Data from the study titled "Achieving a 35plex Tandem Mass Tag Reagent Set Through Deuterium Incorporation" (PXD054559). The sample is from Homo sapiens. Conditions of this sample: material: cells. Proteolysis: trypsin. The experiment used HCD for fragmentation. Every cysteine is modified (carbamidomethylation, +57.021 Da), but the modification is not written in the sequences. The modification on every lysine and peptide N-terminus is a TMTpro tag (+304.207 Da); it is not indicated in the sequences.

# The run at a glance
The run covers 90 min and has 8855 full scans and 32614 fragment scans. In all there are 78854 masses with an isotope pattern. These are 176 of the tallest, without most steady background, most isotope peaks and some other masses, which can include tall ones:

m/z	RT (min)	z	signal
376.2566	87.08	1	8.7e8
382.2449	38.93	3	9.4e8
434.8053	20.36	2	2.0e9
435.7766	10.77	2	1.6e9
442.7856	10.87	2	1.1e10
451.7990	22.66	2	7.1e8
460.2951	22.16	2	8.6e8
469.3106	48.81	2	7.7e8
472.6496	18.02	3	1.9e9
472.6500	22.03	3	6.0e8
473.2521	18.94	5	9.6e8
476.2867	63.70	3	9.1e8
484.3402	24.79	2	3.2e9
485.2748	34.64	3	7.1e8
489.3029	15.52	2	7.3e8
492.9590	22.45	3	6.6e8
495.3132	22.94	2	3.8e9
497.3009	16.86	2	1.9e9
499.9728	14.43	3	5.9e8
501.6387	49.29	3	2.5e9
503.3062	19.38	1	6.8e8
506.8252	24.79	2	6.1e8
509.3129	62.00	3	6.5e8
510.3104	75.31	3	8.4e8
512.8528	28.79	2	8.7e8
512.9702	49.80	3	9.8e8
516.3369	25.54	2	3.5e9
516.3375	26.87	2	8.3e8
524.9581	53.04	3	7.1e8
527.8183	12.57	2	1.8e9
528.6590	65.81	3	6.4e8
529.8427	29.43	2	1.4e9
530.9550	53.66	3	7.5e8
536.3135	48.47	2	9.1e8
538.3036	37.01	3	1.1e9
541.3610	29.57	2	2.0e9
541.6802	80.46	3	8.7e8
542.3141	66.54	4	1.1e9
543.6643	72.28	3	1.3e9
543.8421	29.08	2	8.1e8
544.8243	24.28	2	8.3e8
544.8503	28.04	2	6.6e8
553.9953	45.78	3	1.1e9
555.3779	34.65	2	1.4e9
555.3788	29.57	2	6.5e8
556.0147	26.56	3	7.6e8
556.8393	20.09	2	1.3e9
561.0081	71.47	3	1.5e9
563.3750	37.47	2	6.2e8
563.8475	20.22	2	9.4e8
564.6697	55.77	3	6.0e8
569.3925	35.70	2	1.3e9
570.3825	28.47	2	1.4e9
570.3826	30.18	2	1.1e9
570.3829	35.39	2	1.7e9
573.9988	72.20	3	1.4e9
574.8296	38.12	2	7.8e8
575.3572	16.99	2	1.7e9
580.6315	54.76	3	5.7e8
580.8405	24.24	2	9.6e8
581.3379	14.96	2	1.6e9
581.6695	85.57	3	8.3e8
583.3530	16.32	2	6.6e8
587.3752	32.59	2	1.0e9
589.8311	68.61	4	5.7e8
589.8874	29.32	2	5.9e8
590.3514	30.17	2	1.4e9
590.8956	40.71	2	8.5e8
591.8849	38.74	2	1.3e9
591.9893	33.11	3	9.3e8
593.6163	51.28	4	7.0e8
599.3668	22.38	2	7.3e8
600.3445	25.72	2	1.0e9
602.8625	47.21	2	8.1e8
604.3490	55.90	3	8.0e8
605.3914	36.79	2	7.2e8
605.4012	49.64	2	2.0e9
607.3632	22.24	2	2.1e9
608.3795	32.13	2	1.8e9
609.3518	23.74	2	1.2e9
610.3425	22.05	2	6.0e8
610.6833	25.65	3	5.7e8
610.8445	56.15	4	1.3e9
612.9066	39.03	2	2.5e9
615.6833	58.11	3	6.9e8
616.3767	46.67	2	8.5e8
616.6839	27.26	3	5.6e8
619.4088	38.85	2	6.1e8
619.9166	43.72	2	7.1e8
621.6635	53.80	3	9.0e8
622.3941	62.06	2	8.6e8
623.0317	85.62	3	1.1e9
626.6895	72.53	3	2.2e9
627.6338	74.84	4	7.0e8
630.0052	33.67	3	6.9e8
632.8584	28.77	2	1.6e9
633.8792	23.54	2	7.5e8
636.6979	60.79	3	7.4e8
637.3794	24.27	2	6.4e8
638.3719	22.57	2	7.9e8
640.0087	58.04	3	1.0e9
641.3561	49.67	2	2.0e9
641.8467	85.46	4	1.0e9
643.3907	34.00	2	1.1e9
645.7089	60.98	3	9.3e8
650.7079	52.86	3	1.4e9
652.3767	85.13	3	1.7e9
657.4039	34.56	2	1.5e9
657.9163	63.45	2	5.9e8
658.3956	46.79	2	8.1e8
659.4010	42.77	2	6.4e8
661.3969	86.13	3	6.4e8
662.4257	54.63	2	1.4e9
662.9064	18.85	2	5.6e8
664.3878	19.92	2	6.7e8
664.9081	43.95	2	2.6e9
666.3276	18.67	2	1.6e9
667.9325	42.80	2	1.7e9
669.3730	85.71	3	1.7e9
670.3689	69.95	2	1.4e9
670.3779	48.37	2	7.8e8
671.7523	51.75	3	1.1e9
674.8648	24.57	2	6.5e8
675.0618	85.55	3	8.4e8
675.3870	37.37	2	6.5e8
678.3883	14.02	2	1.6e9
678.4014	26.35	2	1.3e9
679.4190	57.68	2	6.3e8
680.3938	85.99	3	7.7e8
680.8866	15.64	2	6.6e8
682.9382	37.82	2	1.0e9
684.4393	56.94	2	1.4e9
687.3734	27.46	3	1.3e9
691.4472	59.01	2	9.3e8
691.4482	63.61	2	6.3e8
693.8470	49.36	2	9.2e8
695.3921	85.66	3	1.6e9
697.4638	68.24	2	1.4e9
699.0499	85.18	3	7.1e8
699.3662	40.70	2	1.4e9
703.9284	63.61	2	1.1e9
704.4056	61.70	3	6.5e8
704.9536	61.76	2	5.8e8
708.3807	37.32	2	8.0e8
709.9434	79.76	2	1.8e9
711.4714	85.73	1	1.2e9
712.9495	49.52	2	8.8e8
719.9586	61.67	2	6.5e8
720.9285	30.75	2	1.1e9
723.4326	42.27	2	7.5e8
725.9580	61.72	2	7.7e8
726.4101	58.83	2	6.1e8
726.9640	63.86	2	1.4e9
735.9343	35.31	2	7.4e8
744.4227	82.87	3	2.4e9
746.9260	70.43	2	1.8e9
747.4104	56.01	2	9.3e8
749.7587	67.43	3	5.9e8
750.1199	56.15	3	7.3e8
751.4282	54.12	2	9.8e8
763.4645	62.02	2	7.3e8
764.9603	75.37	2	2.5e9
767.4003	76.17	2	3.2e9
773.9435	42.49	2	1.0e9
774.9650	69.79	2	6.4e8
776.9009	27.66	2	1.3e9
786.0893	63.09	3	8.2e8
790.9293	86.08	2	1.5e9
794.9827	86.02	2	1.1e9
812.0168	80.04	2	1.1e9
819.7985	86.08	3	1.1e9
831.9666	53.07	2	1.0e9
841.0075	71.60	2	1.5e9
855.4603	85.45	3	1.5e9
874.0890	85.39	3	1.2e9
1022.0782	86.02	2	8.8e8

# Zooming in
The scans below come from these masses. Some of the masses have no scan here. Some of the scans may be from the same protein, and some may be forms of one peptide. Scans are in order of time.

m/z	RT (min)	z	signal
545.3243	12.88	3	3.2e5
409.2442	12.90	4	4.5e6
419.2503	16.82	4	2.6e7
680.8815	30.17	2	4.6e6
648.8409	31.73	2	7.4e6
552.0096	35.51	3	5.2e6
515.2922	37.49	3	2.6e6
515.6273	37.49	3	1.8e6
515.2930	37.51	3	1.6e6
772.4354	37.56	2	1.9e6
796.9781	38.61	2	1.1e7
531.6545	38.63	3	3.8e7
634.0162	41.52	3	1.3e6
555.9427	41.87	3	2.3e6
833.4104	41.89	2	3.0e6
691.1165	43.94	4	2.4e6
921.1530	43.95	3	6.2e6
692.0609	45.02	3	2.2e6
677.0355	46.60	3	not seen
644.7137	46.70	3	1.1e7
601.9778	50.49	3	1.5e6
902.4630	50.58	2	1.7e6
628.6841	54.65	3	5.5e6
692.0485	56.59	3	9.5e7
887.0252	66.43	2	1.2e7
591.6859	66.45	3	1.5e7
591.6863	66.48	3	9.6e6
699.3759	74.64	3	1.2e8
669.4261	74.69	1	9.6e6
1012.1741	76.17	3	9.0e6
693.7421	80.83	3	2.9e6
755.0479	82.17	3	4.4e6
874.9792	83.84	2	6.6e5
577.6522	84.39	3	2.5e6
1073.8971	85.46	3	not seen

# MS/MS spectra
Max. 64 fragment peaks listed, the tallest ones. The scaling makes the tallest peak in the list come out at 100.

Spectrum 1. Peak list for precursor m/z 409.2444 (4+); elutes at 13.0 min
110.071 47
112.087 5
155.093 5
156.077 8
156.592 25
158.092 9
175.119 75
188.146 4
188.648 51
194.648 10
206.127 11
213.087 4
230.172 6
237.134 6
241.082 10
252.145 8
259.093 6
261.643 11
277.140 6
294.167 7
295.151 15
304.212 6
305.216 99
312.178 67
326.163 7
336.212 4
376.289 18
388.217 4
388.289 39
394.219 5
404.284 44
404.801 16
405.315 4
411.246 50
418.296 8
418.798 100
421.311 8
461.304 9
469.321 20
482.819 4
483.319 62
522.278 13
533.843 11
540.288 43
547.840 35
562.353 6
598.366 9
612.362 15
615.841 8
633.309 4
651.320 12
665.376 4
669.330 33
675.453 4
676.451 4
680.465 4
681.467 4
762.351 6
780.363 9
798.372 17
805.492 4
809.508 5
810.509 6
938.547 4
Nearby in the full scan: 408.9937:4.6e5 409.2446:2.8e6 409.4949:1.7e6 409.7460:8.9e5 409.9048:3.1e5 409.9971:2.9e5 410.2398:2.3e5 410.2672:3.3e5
Hits:
1) VKEEEVHR (99%)
Source protein: Golgin subfamily B member 1 (GOLGB1, Q14789)
Explained peaks: 418.798 is b2²⁺, 305.216 is intact tag, 175.119 is y1, 312.178 is y2, 483.319 is b3²⁺, 411.246 is y3, 110.071 is imm. H, 404.284 is b1, 540.288 is y4, 547.840 is b4²⁺, 669.330 is y5, 156.592 is y2²⁺, 376.289 is a1, 798.372 is y6, 295.151 is y2-NH3, 612.362 is b5²⁺, 522.278 is y4-H2O, 651.320 is y5-H2O, 206.127 is y3²⁺, 261.643 is y4-H2O²⁺, 241.082 is EE-H2O internal, 780.363 is y6-H2O, 158.092 is y1-NH3, 615.841 is y7²⁺, 294.167 is y2-H2O, 326.163 is y5-H2O²⁺, 237.134 is VH internal, 562.353 is KE internal, 259.093 is EE internal, 112.087 is imm. R-NH3, 394.219 is y3-NH3

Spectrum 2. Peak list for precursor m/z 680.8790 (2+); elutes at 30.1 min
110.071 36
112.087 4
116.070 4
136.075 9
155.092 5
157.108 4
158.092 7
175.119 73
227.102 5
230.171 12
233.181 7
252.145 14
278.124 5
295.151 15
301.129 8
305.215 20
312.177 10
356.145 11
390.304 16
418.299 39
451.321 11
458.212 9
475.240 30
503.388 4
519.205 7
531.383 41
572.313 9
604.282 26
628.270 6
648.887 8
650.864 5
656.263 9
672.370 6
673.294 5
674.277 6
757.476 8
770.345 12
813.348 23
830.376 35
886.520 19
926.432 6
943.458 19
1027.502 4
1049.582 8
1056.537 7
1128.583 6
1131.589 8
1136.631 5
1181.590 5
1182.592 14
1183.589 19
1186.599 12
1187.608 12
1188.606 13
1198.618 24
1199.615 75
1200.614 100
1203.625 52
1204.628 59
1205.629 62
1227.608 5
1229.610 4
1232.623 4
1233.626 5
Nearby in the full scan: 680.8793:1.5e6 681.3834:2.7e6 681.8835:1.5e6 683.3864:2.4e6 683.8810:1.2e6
Hits:
1) LLPEEYHR (99%)
Source protein: RRP12-like protein (RRP12, Q5JTH9)
Explained peaks: 175.119 is y1, 531.383 is b2, 418.299 is b1, 110.071 is imm. H, 830.376 is y6, 475.240 is y3, 604.282 is y4, 813.348 is y6-NH3, 305.215 is intact tag, 943.458 is y7, 886.520 is b5, 390.304 is a1, 295.151 is y2-NH3, 356.145 is PEE internal, 312.177 is y2, 656.263 is PEEYH internal, 136.075 is imm. Y, 458.212 is y3-NH3, 757.476 is b4, 1049.582 is b6, 158.092 is y1-NH3, 519.205 is PEEY internal, 672.370 is p-NH3²⁺, 926.432 is y7-NH3, 503.388 is a2, 112.087 is imm. R-NH3, 157.108 is y1-H2O

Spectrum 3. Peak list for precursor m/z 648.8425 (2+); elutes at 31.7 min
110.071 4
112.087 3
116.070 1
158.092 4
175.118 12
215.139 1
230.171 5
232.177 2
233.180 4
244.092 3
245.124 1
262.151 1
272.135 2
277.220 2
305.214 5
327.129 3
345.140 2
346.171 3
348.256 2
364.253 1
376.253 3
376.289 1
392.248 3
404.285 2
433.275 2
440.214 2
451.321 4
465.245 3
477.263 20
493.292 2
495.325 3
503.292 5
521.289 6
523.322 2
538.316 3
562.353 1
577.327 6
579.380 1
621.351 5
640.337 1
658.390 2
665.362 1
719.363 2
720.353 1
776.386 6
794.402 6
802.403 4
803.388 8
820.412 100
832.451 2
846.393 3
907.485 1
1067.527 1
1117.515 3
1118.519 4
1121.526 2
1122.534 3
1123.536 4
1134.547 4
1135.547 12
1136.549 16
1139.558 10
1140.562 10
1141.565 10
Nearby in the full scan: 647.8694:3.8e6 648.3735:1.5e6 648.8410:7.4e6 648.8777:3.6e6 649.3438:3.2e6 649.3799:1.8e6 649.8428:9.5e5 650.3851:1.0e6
Hits:
1) CLSELTNR (80%)
2) other (20%)
Source protein: WD repeat and coiled-coil-containing protein (WDCP, Q9H6R7), if the peptide is right
Explained peaks: 175.118 is y1, 776.386 is b4-H2O, 794.402 is b4, 305.214 is intact tag, 503.292 is y4, 158.092 is y1-NH3, 112.087 is imm. R-NH3, 465.245 is b1, 719.363 is y6, 272.135 is y2-NH3, 832.451 is y7, 907.485 is b5, 640.337 is p-NH3²⁺, 665.362 is b3

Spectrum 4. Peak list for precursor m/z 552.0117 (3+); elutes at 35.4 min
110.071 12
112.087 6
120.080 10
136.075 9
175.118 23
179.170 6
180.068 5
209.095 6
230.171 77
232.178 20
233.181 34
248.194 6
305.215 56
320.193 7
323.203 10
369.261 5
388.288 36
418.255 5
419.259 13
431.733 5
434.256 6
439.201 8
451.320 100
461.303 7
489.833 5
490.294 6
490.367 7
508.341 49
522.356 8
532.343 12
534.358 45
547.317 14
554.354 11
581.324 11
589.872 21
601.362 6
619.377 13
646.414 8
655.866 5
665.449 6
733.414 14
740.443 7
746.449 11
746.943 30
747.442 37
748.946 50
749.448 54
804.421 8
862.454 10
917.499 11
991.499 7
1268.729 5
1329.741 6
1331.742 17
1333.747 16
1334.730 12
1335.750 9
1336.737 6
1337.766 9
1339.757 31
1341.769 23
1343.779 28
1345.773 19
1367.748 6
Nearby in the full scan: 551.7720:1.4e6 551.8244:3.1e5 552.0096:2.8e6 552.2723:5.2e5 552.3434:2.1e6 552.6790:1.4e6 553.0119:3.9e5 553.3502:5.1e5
Hits:
1) KLQEALTSR (90%)
Source protein: Golgin subfamily B member 1 (GOLGB1, Q14789)
Explained peaks: 305.215 is intact tag, 175.118 is y1, 589.872 is b5²⁺, 547.317 is y5, 554.354 is b4²⁺, 917.499 is y8, 804.421 is y7, 646.414 is b6²⁺, 112.087 is imm. R-NH3, 369.261 is b1²⁺, 489.833 is b3²⁺

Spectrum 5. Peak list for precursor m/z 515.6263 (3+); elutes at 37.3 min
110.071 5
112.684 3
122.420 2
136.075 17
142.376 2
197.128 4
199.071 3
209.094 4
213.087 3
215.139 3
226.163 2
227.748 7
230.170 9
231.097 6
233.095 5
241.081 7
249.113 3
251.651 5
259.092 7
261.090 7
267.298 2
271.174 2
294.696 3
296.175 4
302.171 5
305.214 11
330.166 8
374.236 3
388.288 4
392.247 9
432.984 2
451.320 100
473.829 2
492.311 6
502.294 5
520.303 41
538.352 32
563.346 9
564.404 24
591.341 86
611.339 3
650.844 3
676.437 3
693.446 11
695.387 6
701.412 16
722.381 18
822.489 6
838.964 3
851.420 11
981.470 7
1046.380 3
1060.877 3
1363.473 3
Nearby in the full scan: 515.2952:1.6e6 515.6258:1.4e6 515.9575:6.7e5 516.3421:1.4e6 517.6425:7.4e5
Hits:
1) SQAMEELK at M+1 (99%)
Source protein: RNA polymerase-associated protein RTF1 homolog (RTF1, Q92541)
Explained peaks: 451.320 is y1, 591.341 is b3, 520.303 is b2, 564.404 is y2, 722.381 is b4, 851.420 is b5, 693.446 is y3, 305.214 is intact tag, 563.346 is a3, 392.247 is b1, 259.092 is EE internal, 241.081 is EE-H2O internal, 261.090 is ME internal, 822.489 is y4, 231.097 is EE-CO internal, 492.311 is a2, 502.294 is b2-H2O, 233.095 is ME-CO internal, 226.163 is y1²⁺

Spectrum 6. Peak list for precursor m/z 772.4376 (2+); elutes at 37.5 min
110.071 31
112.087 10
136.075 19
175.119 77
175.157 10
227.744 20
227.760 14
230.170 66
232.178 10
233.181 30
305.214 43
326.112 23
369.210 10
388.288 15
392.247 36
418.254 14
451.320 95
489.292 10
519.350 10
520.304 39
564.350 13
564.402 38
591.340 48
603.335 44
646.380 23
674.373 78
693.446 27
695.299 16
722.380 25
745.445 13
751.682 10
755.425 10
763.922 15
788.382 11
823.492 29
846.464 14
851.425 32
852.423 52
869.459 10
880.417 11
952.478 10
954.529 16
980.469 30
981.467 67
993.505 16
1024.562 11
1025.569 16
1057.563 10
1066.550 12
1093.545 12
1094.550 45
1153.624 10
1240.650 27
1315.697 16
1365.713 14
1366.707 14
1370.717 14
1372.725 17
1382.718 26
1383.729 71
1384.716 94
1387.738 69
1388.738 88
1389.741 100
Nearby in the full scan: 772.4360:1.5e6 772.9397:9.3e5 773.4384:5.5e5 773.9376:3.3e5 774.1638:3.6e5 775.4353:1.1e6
Hits:
1) SQAMEELK (99%)
Source protein: RNA polymerase-associated protein RTF1 homolog (RTF1, Q92541)
Explained peaks: 451.320 is y1, 591.340 is b3, 305.214 is intact tag, 520.304 is b2, 564.402 is y2, 392.247 is b1, 851.425 is b5, 980.469 is b6, 693.446 is y3, 722.380 is b4, 763.922 is p-NH3²⁺, 1093.545 is b7, 1024.562 is y6

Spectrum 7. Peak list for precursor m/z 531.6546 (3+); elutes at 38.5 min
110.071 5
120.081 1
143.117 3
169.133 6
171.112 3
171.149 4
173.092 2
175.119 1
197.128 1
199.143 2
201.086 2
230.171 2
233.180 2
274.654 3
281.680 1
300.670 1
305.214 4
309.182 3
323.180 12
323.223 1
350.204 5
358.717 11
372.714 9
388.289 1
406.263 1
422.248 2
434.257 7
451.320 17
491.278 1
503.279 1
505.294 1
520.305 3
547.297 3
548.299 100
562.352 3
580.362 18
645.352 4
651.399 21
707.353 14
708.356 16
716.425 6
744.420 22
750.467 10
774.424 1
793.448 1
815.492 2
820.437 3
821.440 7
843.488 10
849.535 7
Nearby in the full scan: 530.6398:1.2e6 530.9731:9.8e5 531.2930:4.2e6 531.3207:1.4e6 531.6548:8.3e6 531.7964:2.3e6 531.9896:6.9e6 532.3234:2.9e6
Hits:
1) ENPVVVAEK (99%)
Source protein: AN1-type zinc finger protein 5 (ZFAND5, O76080)
Explained peaks: 548.299 is b2, 744.420 is b4, 651.399 is y3, 580.362 is y2, 451.320 is y1, 750.467 is y4, 843.488 is b5, 434.257 is b1, 849.535 is y5, 169.133 is PV-CO internal, 716.425 is a4, 645.352 is b3, 171.149 is VV-CO internal, 305.214 is intact tag, 562.352 is y2-H2O, 143.117 is VA-CO internal, 520.305 is a2, 171.112 is VA internal, 199.143 is VV internal, 815.492 is a5, 173.092 is AE-CO internal, 201.086 is AE internal, 281.680 is y2-H2O²⁺, 197.128 is PV internal, 406.263 is a1

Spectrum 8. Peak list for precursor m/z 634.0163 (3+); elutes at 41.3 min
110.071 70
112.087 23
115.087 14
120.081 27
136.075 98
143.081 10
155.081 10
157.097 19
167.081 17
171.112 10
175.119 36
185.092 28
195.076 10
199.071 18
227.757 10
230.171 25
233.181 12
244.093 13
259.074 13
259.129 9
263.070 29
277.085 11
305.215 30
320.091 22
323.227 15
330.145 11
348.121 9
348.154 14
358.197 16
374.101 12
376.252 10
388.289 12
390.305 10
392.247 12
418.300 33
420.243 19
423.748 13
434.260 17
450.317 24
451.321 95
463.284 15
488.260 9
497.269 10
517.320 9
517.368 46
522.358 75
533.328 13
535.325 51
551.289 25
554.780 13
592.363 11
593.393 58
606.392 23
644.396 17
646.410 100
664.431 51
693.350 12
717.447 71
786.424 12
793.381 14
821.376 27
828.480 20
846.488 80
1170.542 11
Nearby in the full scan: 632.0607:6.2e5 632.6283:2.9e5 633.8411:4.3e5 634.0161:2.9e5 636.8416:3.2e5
Hits:
1) LVEAEM(+15.99)DGAAAAK (99%)
Source protein: Outer dense fiber protein 2 (ODF2, Q5BJF6)
Explained peaks: 646.410 is b3, 451.321 is y1, 846.488 is b5, 522.358 is y2, 717.447 is b4, 593.393 is y3, 664.431 is y4, 517.368 is b2, 418.300 is b1, 305.215 is intact tag, 320.091 is M(+15.99)DG internal, 828.480 is b5-H2O, 244.093 is DGA internal, 390.305 is a1, 348.121 is AEM(+15.99) internal

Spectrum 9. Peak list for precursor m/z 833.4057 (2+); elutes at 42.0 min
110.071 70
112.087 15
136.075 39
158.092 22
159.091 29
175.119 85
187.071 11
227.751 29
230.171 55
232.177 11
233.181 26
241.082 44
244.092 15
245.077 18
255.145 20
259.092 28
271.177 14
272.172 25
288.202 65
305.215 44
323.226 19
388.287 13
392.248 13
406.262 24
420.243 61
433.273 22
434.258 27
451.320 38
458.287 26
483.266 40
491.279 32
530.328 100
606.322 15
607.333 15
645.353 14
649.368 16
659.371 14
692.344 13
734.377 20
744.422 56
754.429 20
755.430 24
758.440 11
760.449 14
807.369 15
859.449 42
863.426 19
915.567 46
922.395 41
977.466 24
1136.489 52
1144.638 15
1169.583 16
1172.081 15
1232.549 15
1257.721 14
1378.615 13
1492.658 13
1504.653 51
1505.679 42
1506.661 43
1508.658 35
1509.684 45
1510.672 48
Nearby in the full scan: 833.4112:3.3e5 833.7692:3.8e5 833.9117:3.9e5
Hits:
1) EEEDDVDLELR (90%)
Source protein: Pre-mRNA-splicing factor SYF1 (XAB2, Q9HCS7)
Explained peaks: 530.328 is y4, 175.119 is y1, 288.202 is y2, 744.422 is y6, 1136.489 is b7, 305.215 is intact tag, 859.449 is y7, 922.395 is b5, 434.258 is b1, 406.262 is a1, 158.092 is y1-NH3, 807.369 is b4, 112.087 is imm. R-NH3, 1232.549 is y10, 271.177 is y2-NH3, 645.353 is y5, 1378.615 is b9, 692.344 is b3

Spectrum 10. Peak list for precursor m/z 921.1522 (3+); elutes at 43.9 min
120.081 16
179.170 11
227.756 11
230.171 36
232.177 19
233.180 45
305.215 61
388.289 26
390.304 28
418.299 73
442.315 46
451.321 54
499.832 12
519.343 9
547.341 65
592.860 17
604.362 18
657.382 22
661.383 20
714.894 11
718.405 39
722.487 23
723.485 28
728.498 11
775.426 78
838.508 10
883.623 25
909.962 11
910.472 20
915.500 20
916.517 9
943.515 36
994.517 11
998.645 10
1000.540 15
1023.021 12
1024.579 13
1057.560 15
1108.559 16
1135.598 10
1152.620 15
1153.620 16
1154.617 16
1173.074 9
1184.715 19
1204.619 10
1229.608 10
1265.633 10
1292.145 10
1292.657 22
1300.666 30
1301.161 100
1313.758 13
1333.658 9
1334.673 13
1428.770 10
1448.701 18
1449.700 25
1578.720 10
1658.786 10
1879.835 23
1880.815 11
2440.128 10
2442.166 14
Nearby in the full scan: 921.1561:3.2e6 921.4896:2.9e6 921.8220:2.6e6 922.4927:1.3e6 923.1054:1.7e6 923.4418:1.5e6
Hits:
1) LEGGGGPAGGFEDEGEDKK (99%)
Source protein: ETS domain-containing transcription factor ERF (ERF, P50548)
Explained peaks: 775.426 is b6, 418.299 is b1, 547.341 is b2, 305.215 is intact tag, 451.321 is y1, 442.315 is y2²⁺, 718.405 is b5, 943.515 is b8, 390.304 is a1, 1449.700 is b13 iso1, 883.623 is y2, 657.382 is y6²⁺, 661.383 is b4, 1184.715 is y5, 1448.701 is b13, 604.362 is b3, 592.860 is y5²⁺, 120.081 is imm. F, 1057.560 is b10, 1000.540 is b9, 1334.673 is b12 iso1, 1313.758 is y6, 499.832 is y3²⁺, 714.894 is y7²⁺, 909.962 is y11²⁺, 1428.770 is y7, 1204.619 is b11, 998.645 is y3, 519.343 is a2, 1333.658 is b12

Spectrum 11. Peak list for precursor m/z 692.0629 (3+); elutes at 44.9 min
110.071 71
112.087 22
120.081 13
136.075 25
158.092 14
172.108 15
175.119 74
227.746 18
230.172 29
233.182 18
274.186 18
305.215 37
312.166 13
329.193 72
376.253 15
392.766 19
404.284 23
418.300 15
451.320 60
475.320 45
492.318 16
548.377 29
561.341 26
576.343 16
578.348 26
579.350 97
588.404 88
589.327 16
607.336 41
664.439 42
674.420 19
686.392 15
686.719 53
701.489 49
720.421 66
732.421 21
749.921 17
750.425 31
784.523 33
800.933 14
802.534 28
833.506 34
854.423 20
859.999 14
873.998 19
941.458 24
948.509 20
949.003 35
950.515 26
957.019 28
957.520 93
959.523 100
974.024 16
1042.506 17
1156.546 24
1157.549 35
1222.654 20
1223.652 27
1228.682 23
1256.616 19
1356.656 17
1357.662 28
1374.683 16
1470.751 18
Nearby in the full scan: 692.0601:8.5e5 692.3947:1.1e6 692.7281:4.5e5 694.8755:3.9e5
Hits:
1) GLLLTVNTSSQNGRPGR (90%)
Source protein: WD repeat and coiled-coil-containing protein (WDCP, Q9H6R7)
Explained peaks: 588.404 is b3, 175.119 is y1, 329.193 is y3, 701.489 is b4, 475.320 is b2, 305.215 is intact tag, 784.523 is b5-H2O, 1357.662 is y13-NH3 iso1, 802.534 is b5, 941.458 is y9-NH3, 1156.546 is y11-NH3, 112.087 is imm. R-NH3, 854.423 is y8-NH3, 1356.656 is y13-NH3, 1042.506 is y10-NH3, 686.392 is p-NH3³⁺, 158.092 is y1-NH3, 312.166 is y3-NH3

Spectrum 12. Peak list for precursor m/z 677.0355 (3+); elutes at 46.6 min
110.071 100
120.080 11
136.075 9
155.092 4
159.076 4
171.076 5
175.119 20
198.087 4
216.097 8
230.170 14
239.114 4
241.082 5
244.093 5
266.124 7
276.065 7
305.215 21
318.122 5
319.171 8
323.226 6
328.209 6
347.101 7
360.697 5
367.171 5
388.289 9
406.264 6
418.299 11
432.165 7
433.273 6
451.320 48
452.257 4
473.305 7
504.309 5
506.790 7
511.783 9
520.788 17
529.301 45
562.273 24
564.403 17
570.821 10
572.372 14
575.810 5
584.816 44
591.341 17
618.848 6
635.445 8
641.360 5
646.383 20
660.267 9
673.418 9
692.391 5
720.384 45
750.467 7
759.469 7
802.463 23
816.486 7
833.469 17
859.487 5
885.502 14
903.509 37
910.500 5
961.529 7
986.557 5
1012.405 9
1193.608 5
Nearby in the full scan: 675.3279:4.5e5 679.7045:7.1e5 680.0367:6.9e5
Hits:
1) TGQELQSACDALK (99%)
Source protein: Golgin subfamily B member 1 (GOLGB1, Q14789)
Explained peaks: 451.320 is y1, 720.384 is b4, 305.215 is intact tag, 833.469 is b5, 564.403 is y2, 591.341 is b3, 635.445 is y3, 347.101 is ACD internal, 750.467 is y4, 961.529 is b6, 406.264 is b1, 910.500 is y5, 692.391 is a4

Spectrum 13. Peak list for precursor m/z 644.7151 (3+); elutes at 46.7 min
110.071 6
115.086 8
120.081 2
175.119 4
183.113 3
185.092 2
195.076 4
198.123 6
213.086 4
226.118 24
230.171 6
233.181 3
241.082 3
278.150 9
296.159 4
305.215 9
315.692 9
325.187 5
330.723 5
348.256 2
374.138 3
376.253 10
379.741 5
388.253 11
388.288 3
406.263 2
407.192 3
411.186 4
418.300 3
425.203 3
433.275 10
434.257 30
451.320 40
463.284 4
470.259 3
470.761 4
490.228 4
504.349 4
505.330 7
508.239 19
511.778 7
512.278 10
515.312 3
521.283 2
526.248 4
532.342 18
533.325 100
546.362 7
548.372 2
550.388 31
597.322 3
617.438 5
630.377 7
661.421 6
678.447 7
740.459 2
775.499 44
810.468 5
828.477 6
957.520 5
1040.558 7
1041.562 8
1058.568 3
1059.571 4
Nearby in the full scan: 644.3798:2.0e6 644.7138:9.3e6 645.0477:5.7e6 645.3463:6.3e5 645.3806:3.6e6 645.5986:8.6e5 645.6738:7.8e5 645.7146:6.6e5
Hits:
1) EVPPTETVPQVK (99%)
Source protein: REST corepressor 1 (RCOR1, Q9UKL0)
Explained peaks: 533.325 is b2, 775.499 is y4, 451.320 is y1, 550.388 is y2, 434.257 is b1, 226.118 is PQ internal, 388.253 is y4²⁺, 305.215 is intact tag, 278.150 is PPT-H2O internal, 1041.562 is b7-H2O iso1, 1040.558 is b7-H2O, 505.330 is a2, 678.447 is y3, 630.377 is b3, 828.477 is b5, 198.123 is PQ-CO internal, 661.421 is y3-NH3, 325.187 is VPQ internal, 379.741 is y4-NH3²⁺, 810.468 is b5-H2O, 957.520 is b6, 526.248 is PPTET internal, 1059.571 is b7 iso1, 296.159 is PPT internal, 1058.568 is b7, 425.203 is PPTE internal, 515.312 is b2-H2O, 406.263 is a1

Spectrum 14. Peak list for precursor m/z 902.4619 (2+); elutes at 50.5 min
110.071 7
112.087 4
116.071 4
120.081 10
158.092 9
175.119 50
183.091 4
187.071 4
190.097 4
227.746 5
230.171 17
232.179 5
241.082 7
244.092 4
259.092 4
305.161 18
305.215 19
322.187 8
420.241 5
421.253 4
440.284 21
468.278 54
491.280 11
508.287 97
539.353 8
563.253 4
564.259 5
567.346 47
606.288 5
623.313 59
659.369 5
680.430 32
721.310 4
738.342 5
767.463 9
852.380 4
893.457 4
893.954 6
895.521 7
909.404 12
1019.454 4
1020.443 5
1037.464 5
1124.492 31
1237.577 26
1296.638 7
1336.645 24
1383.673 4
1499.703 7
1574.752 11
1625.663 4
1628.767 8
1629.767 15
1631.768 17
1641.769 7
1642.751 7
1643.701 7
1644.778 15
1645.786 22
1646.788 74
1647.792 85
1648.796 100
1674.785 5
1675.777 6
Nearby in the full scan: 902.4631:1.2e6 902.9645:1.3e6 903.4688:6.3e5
Hits:
1) YVISQGNDDSVFR (99%)
Source protein: Fibrillin-2 (FBN2, P35556)
Explained peaks: 508.287 is y4, 623.313 is y5, 468.278 is b1, 175.119 is y1, 567.346 is b2, 680.430 is b3, 1124.492 is y10, 1237.577 is y11, 1336.645 is y12, 440.284 is a1, 305.215 is intact tag, 305.161 is y2-NH3, 909.404 is y8, 120.081 is imm. F, 767.463 is b4, 158.092 is y1-NH3, 322.187 is y2, 539.353 is a2, 895.521 is b5, 1296.638 is b9, 893.954 is p-NH3²⁺, 606.288 is y5-NH3, 738.342 is y6, 1020.443 is y9-NH3, 1037.464 is y9, 852.380 is y7, 421.253 is y3, 1383.673 is b10, 721.310 is y6-NH3, 893.457 is p-H2O²⁺, 1019.454 is y9-H2O, 112.087 is imm. R-NH3

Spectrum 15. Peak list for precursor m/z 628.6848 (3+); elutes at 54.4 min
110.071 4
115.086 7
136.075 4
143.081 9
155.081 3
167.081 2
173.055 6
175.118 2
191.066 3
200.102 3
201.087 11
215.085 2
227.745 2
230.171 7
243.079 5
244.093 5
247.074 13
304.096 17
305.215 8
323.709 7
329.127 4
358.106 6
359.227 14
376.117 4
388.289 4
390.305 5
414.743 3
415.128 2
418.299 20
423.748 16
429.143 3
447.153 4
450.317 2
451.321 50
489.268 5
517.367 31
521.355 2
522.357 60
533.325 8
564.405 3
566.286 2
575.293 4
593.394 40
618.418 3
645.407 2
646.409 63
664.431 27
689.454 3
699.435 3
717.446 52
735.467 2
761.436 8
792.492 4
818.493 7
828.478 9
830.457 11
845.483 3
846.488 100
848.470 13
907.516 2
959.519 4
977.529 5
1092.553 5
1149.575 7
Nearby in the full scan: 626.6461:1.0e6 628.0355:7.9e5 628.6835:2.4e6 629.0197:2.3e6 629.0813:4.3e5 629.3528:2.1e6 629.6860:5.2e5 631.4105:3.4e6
Compared with scan 8, the neutral mass is about 15.99 Da lighter. Shared peaks include that scan's b2, b3, b4, b5, y1, y2, y3 and y4.
Hits:
1) LVEAEMDGAAAAK (99%)
Source protein: Outer dense fiber protein 2 (ODF2, Q5BJF6)
Explained peaks: 846.488 is b5, 646.409 is b3, 522.357 is y2, 717.446 is b4, 451.321 is y1, 593.394 is y3, 517.367 is b2, 664.431 is y4, 418.299 is b1, 304.096 is MDG internal, 247.074 is MD internal, 201.087 is EA internal, 828.478 is b5-H2O, 143.081 is AA internal, 305.215 is intact tag, 115.086 is AA-CO internal, 1149.575 is b8, 818.493 is a5, 358.106 is EMD-H2O internal, 173.055 is DG internal, 244.093 is DGA internal, 977.529 is b6, 1092.553 is b7, 390.305 is a1, 792.492 is y6, 447.153 is AEMD internal, 376.117 is EMD internal, 959.519 is b6-H2O, 575.293 is y9-H2O²⁺, 699.435 is b4-H2O, 200.102 is GAA internal, 618.418 is a3, 689.454 is a4, 907.516 is y7, 735.467 is y5

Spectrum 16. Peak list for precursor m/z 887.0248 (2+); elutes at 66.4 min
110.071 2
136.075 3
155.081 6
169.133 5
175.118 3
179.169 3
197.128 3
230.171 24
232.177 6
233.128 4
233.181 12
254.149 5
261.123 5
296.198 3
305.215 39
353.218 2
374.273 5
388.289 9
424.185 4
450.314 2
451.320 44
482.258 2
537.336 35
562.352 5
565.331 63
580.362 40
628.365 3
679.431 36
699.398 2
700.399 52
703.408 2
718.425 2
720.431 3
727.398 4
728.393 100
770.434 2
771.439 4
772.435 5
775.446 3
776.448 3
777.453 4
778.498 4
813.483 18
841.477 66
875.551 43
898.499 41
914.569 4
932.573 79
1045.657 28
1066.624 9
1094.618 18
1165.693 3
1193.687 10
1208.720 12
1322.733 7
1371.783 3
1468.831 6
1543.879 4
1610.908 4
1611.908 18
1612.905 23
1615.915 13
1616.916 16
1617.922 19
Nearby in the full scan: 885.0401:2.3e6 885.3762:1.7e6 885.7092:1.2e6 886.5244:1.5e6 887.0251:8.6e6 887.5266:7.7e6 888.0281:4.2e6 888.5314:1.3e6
Hits:
1) PYYLGPVVEK (99%)
Source protein: WD repeat and coiled-coil-containing protein (WDCP, Q9H6R7)
Explained peaks: 728.393 is b3, 932.573 is y6, 841.477 is b4, 565.331 is b2, 700.399 is a3, 451.320 is y1, 875.551 is y5, 898.499 is b5, 580.362 is y2, 305.215 is intact tag, 679.431 is y3, 537.336 is a2, 1045.657 is y7, 1094.618 is b7, 813.483 is a4, 1208.720 is y8, 1193.687 is b8, 1066.624 is a7, 1322.733 is b9, 155.081 is GP internal, 374.273 is a1, 254.149 is GPV internal, 169.133 is PV-CO internal, 562.352 is y2-H2O, 914.569 is y6-H2O, 778.498 is y4, 1165.693 is a8, 1371.783 is y9, 136.075 is imm. Y, 197.128 is PV internal, 296.198 is PVV internal, 353.218 is GPVV internal

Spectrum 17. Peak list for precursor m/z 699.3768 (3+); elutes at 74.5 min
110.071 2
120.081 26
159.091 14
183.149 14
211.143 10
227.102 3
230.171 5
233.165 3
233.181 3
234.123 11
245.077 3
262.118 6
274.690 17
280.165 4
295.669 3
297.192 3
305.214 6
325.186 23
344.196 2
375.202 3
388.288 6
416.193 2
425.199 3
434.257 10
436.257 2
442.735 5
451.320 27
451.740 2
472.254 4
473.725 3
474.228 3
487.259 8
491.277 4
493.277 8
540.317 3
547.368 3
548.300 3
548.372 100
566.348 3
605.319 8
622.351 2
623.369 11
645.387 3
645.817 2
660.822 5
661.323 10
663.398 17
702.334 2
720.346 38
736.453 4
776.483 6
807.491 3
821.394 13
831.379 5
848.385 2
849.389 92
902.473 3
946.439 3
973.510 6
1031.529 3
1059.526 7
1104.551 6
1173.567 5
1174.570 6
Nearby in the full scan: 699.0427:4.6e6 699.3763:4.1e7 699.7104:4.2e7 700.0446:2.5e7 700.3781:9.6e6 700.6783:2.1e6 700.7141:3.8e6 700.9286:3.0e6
Hits:
1) EGGGDEPLNFLDPK (99%)
Source protein: RRP12-like protein (RRP12, Q5JTH9)
Explained peaks: 548.372 is y2, 849.389 is b6, 720.346 is b5, 451.320 is y1, 120.081 is imm. F, 325.186 is PLN internal, 274.690 is y2²⁺, 663.398 is y3, 183.149 is PL-CO internal, 821.394 is a6, 234.123 is NF-CO internal, 211.143 is PL internal, 434.257 is b1, 605.319 is b4, 1059.526 is b8, 1174.570 is b9 iso1, 776.483 is y4, 305.214 is intact tag, 262.118 is NF internal, 1173.567 is b9, 831.379 is b6-H2O, 472.254 is PLNF internal, 491.277 is b2, 548.300 is b3, 245.077 is DE internal, 946.439 is b7, 1031.529 is a8, 375.202 is LNF internal, 227.102 is EP internal, 645.387 is y3-H2O, 702.334 is b5-H2O

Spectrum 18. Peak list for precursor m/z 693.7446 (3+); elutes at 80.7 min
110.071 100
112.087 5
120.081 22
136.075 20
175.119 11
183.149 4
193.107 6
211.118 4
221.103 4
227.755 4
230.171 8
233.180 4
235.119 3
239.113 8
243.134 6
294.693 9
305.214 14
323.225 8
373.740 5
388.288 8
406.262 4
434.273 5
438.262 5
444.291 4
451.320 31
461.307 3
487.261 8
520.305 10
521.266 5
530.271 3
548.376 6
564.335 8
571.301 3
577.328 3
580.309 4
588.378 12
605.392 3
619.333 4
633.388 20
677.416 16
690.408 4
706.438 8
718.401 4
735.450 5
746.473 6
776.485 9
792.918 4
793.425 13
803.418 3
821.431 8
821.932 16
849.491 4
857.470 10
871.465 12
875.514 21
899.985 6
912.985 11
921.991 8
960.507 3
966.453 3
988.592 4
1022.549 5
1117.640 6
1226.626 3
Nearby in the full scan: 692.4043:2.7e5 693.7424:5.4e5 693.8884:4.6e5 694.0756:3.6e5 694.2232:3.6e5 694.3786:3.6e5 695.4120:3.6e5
Hits:
1) SQILELELNFHK (99%)
Source protein: Golgin subfamily B member 1 (GOLGB1, Q14789)
Explained peaks: 110.071 is imm. H, 451.320 is y1, 120.081 is imm. F, 875.514 is b5, 633.388 is b3, 305.214 is intact tag, 588.378 is y2, 520.305 is b2, 294.693 is y2²⁺, 1117.640 is b7, 243.134 is LE internal, 746.473 is b4, 735.450 is y3, 988.592 is b6, 849.491 is y4, 605.392 is a3

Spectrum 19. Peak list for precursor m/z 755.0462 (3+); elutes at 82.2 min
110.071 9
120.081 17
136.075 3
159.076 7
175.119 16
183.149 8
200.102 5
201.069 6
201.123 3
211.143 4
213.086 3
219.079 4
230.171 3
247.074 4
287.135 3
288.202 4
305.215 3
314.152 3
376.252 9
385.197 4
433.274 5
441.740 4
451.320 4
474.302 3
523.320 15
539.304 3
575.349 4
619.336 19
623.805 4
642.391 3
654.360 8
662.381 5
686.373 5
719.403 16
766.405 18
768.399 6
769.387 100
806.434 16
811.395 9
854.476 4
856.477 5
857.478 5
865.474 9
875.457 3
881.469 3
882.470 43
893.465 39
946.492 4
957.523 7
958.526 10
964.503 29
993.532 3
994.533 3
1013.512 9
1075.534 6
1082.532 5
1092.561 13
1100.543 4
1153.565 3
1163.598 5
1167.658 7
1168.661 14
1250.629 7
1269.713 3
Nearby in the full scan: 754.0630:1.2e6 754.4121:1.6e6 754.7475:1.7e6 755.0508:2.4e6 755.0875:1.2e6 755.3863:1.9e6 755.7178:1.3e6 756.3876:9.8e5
Hits:
1) AFMDIMSAQASSGSTSVLR (90%)
Source protein: RRP12-like protein (RRP12, Q5JTH9)
Explained peaks: 769.387 is b4, 882.470 is b5, 893.465 is y9, 964.503 is y10, 120.081 is imm. F, 175.119 is y1, 719.403 is y7, 806.434 is y8, 523.320 is b2, 1092.561 is y11, 1013.512 is b6, 376.252 is b1, 654.360 is b3, 1250.629 is y13, 159.076 is SA internal, 201.069 is MS-H2O internal, 1075.534 is y11-NH3, 200.102 is AQ internal, 1082.532 is b7-H2O, 1163.598 is y12, 662.381 is y6, 946.492 is y10-H2O, 288.202 is y2, 247.074 is MD internal, 1100.543 is b7, 854.476 is a5, 219.079 is MS internal, 575.349 is y5, 287.135 is SAQ internal, 474.302 is y4, 305.215 is intact tag, 875.457 is y9-H2O, 1153.565 is b8-H2O

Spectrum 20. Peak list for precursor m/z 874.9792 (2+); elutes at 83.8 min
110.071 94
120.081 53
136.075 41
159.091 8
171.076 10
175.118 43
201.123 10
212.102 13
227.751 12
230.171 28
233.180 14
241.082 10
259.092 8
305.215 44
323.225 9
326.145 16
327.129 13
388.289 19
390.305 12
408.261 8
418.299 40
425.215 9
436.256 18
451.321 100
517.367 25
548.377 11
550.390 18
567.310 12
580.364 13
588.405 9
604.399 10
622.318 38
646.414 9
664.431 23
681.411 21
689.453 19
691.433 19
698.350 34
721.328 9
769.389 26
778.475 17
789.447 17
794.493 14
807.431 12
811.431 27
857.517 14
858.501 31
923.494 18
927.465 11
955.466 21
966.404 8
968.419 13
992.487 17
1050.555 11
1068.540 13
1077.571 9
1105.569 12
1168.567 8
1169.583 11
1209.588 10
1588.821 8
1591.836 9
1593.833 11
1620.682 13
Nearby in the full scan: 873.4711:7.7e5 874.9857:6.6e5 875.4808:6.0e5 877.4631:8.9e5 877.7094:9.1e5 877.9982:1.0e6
Hits:
1) MADFWLTEK (99%)
Source protein: Large ribosomal subunit protein bL17m (MRPL17, Q9NRX2)
Explained peaks: 451.321 is y1, 120.081 is imm. F, 305.215 is intact tag, 622.318 is b3, 769.389 is b4, 955.466 is b5, 681.411 is y3, 436.256 is b1, 794.493 is y4, 1068.540 is b6, 580.364 is y2, 1050.555 is b6-H2O, 1169.583 is b7, 927.465 is a5, 159.091 is imm. W, 408.261 is a1

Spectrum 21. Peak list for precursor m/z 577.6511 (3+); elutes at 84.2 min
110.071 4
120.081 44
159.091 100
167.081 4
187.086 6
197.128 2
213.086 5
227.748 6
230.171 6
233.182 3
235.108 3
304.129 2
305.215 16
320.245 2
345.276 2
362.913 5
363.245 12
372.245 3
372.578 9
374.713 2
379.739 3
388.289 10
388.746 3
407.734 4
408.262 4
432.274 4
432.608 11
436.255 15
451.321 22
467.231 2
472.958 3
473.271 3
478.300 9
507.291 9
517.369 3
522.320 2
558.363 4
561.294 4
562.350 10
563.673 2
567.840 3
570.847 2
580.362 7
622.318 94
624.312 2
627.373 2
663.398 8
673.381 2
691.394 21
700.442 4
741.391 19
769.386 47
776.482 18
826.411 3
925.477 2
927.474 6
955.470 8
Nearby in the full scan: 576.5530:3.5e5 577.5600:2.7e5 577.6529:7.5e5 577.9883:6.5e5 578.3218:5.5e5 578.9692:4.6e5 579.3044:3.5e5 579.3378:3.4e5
Relative to scan 20, the neutral mass is about 18.01 Da lighter. The peaks in common include that scan's b1, b3, b4, b5, y1 and y2. Shifted by that mass: scan 20's y3 to 663.398, y4 to 776.482.
Hits:
1) MADFWLT(-18.01)EK (90%)
Source protein: Large ribosomal subunit protein bL17m (MRPL17, Q9NRX2)
Explained peaks: 159.091 is imm. W, 622.318 is b3, 769.386 is b4, 120.081 is imm. F, 451.321 is y1, 741.391 is a4, 776.482 is y4, 305.215 is intact tag, 436.255 is b1, 562.350 is y2-H2O, 507.291 is b2, 955.470 is b5, 663.398 is y3, 580.362 is y2, 927.474 is a5, 213.086 is T(-18.01)E internal, 408.262 is a1, 473.271 is y5-NH3²⁺, 388.746 is y4²⁺, 379.739 is y4-H2O²⁺, 197.128 is LT(-18.01) internal

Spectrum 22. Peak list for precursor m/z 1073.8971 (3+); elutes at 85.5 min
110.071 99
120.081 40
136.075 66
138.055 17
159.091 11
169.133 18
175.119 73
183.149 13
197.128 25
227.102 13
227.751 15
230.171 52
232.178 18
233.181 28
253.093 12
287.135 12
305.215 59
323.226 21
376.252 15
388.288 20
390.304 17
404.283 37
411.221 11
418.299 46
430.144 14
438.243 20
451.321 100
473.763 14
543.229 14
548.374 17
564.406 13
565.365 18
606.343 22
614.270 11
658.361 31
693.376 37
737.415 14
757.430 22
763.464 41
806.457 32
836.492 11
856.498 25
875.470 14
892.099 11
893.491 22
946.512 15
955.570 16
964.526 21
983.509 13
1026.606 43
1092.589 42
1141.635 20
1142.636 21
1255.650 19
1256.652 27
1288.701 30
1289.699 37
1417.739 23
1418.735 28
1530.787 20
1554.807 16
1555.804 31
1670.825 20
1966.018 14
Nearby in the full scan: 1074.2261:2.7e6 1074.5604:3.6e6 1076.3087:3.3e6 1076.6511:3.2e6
Hits:
1) VSDSISAQYPVVDHEFDAVVVGAGGAGLR (90%)
Source protein: Succinate dehydrogenase [ubiquinone] flavoprotein subunit, mitochondrial (SDHA, P31040)
Explained peaks: 110.071 is imm. H, 175.119 is y1, 136.075 is imm. Y, 305.215 is intact tag, 1026.606 is y12, 1092.589 is b8, 120.081 is imm. F, 404.283 is b1, 1289.699 is y14 iso1, 693.376 is b4, 806.457 is b5, 658.361 is y8, 1288.701 is y14, 1418.735 is y15 iso1, 1256.652 is b9 iso1, 856.498 is y10, 197.128 is PV internal, 1417.739 is y15, 893.491 is b6, 606.343 is b3, 757.430 is y9, 964.526 is b7, 1142.636 is y13 iso1, 1141.635 is y13, 1255.650 is b9, 169.133 is PV-CO internal, 955.570 is y11, 1554.807 is y16, 946.512 is b7-H2O, 875.470 is b6-H2O, 253.093 is DH internal, 287.135 is SAQ internal, 411.221 is PVVD internal

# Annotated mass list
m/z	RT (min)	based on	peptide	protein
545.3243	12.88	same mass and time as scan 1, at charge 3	VKEEEVHR	GOLGB1
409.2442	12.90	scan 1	VKEEEVHR	GOLGB1
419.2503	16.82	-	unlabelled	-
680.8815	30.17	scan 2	LLPEEYHR	RRP12
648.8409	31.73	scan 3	CLSELTNR (uncertain)	WDCP, if the peptide is right
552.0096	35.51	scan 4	KLQEALTSR	GOLGB1
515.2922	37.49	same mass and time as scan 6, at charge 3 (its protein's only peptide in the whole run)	SQAMEELK	RTF1 (rests on one peptide)
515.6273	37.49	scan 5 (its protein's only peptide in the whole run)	SQAMEELK at M+1	RTF1 (rests on one peptide)
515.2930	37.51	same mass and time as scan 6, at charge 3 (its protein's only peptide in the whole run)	SQAMEELK	RTF1 (rests on one peptide)
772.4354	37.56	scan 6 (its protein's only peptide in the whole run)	SQAMEELK	RTF1 (rests on one peptide)
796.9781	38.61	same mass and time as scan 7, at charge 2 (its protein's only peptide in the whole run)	ENPVVVAEK	ZFAND5 (rests on one peptide)
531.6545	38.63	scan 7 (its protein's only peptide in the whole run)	ENPVVVAEK	ZFAND5 (rests on one peptide)
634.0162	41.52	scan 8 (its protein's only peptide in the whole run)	LVEAEM(+15.99)DGAAAAK	ODF2 (rests on one peptide)
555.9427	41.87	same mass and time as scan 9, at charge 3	EEEDDVDLELR	XAB2
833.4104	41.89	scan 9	EEEDDVDLELR	XAB2
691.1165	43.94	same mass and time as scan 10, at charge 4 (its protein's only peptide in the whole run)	LEGGGGPAGGFEDEGEDKK	ERF (rests on one peptide)
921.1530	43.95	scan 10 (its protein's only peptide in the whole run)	LEGGGGPAGGFEDEGEDKK	ERF (rests on one peptide)
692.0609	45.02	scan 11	GLLLTVNTSSQNGRPGR	WDCP
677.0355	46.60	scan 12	TGQELQSACDALK	GOLGB1
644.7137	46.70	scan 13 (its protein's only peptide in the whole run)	EVPPTETVPQVK	RCOR1 (rests on one peptide)
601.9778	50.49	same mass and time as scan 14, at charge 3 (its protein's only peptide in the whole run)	YVISQGNDDSVFR	FBN2 (rests on one peptide)
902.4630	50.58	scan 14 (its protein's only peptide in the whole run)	YVISQGNDDSVFR	FBN2 (rests on one peptide)
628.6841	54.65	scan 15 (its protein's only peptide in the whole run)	LVEAEMDGAAAAK	ODF2 (rests on one peptide)
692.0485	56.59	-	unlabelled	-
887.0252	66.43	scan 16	PYYLGPVVEK	WDCP
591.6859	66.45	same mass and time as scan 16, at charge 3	PYYLGPVVEK	WDCP
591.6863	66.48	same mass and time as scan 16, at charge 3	PYYLGPVVEK	WDCP
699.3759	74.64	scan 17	EGGGDEPLNFLDPK	RRP12
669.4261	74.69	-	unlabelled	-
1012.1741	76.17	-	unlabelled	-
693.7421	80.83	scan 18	SQILELELNFHK	GOLGB1
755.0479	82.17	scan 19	AFMDIMSAQASSGSTSVLR	RRP12
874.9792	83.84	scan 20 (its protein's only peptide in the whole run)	MADFWLTEK	MRPL17 (rests on one peptide)
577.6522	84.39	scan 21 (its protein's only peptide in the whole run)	MADFWLT(-18.01)EK	MRPL17 (rests on one peptide)
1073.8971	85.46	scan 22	VSDSISAQYPVVDHEFDAVVVGAGGAGLR	SDHA

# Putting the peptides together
- Scans 1, 4, 12 and 18: 4 peptides of Golgin subfamily B member 1 (GOLGB1, Q14789). These scans cover residues 387-399, 691-702, 1179-1187 and 2636-2643 of its 3259 residues.
- Scans 2, 17 and 19: 3 peptides of RRP12-like protein (RRP12, Q5JTH9). These scans cover residues 193-211, 1023-1030 and 1111-1124 of its 1297 residues.
- Scans 11 and 16: 2 peptides of WD repeat and coiled-coil-containing protein (WDCP, Q9H6R7). These scans cover residues 477-493 and 608-617 of its 721 residues. Scan 3 may belong here too.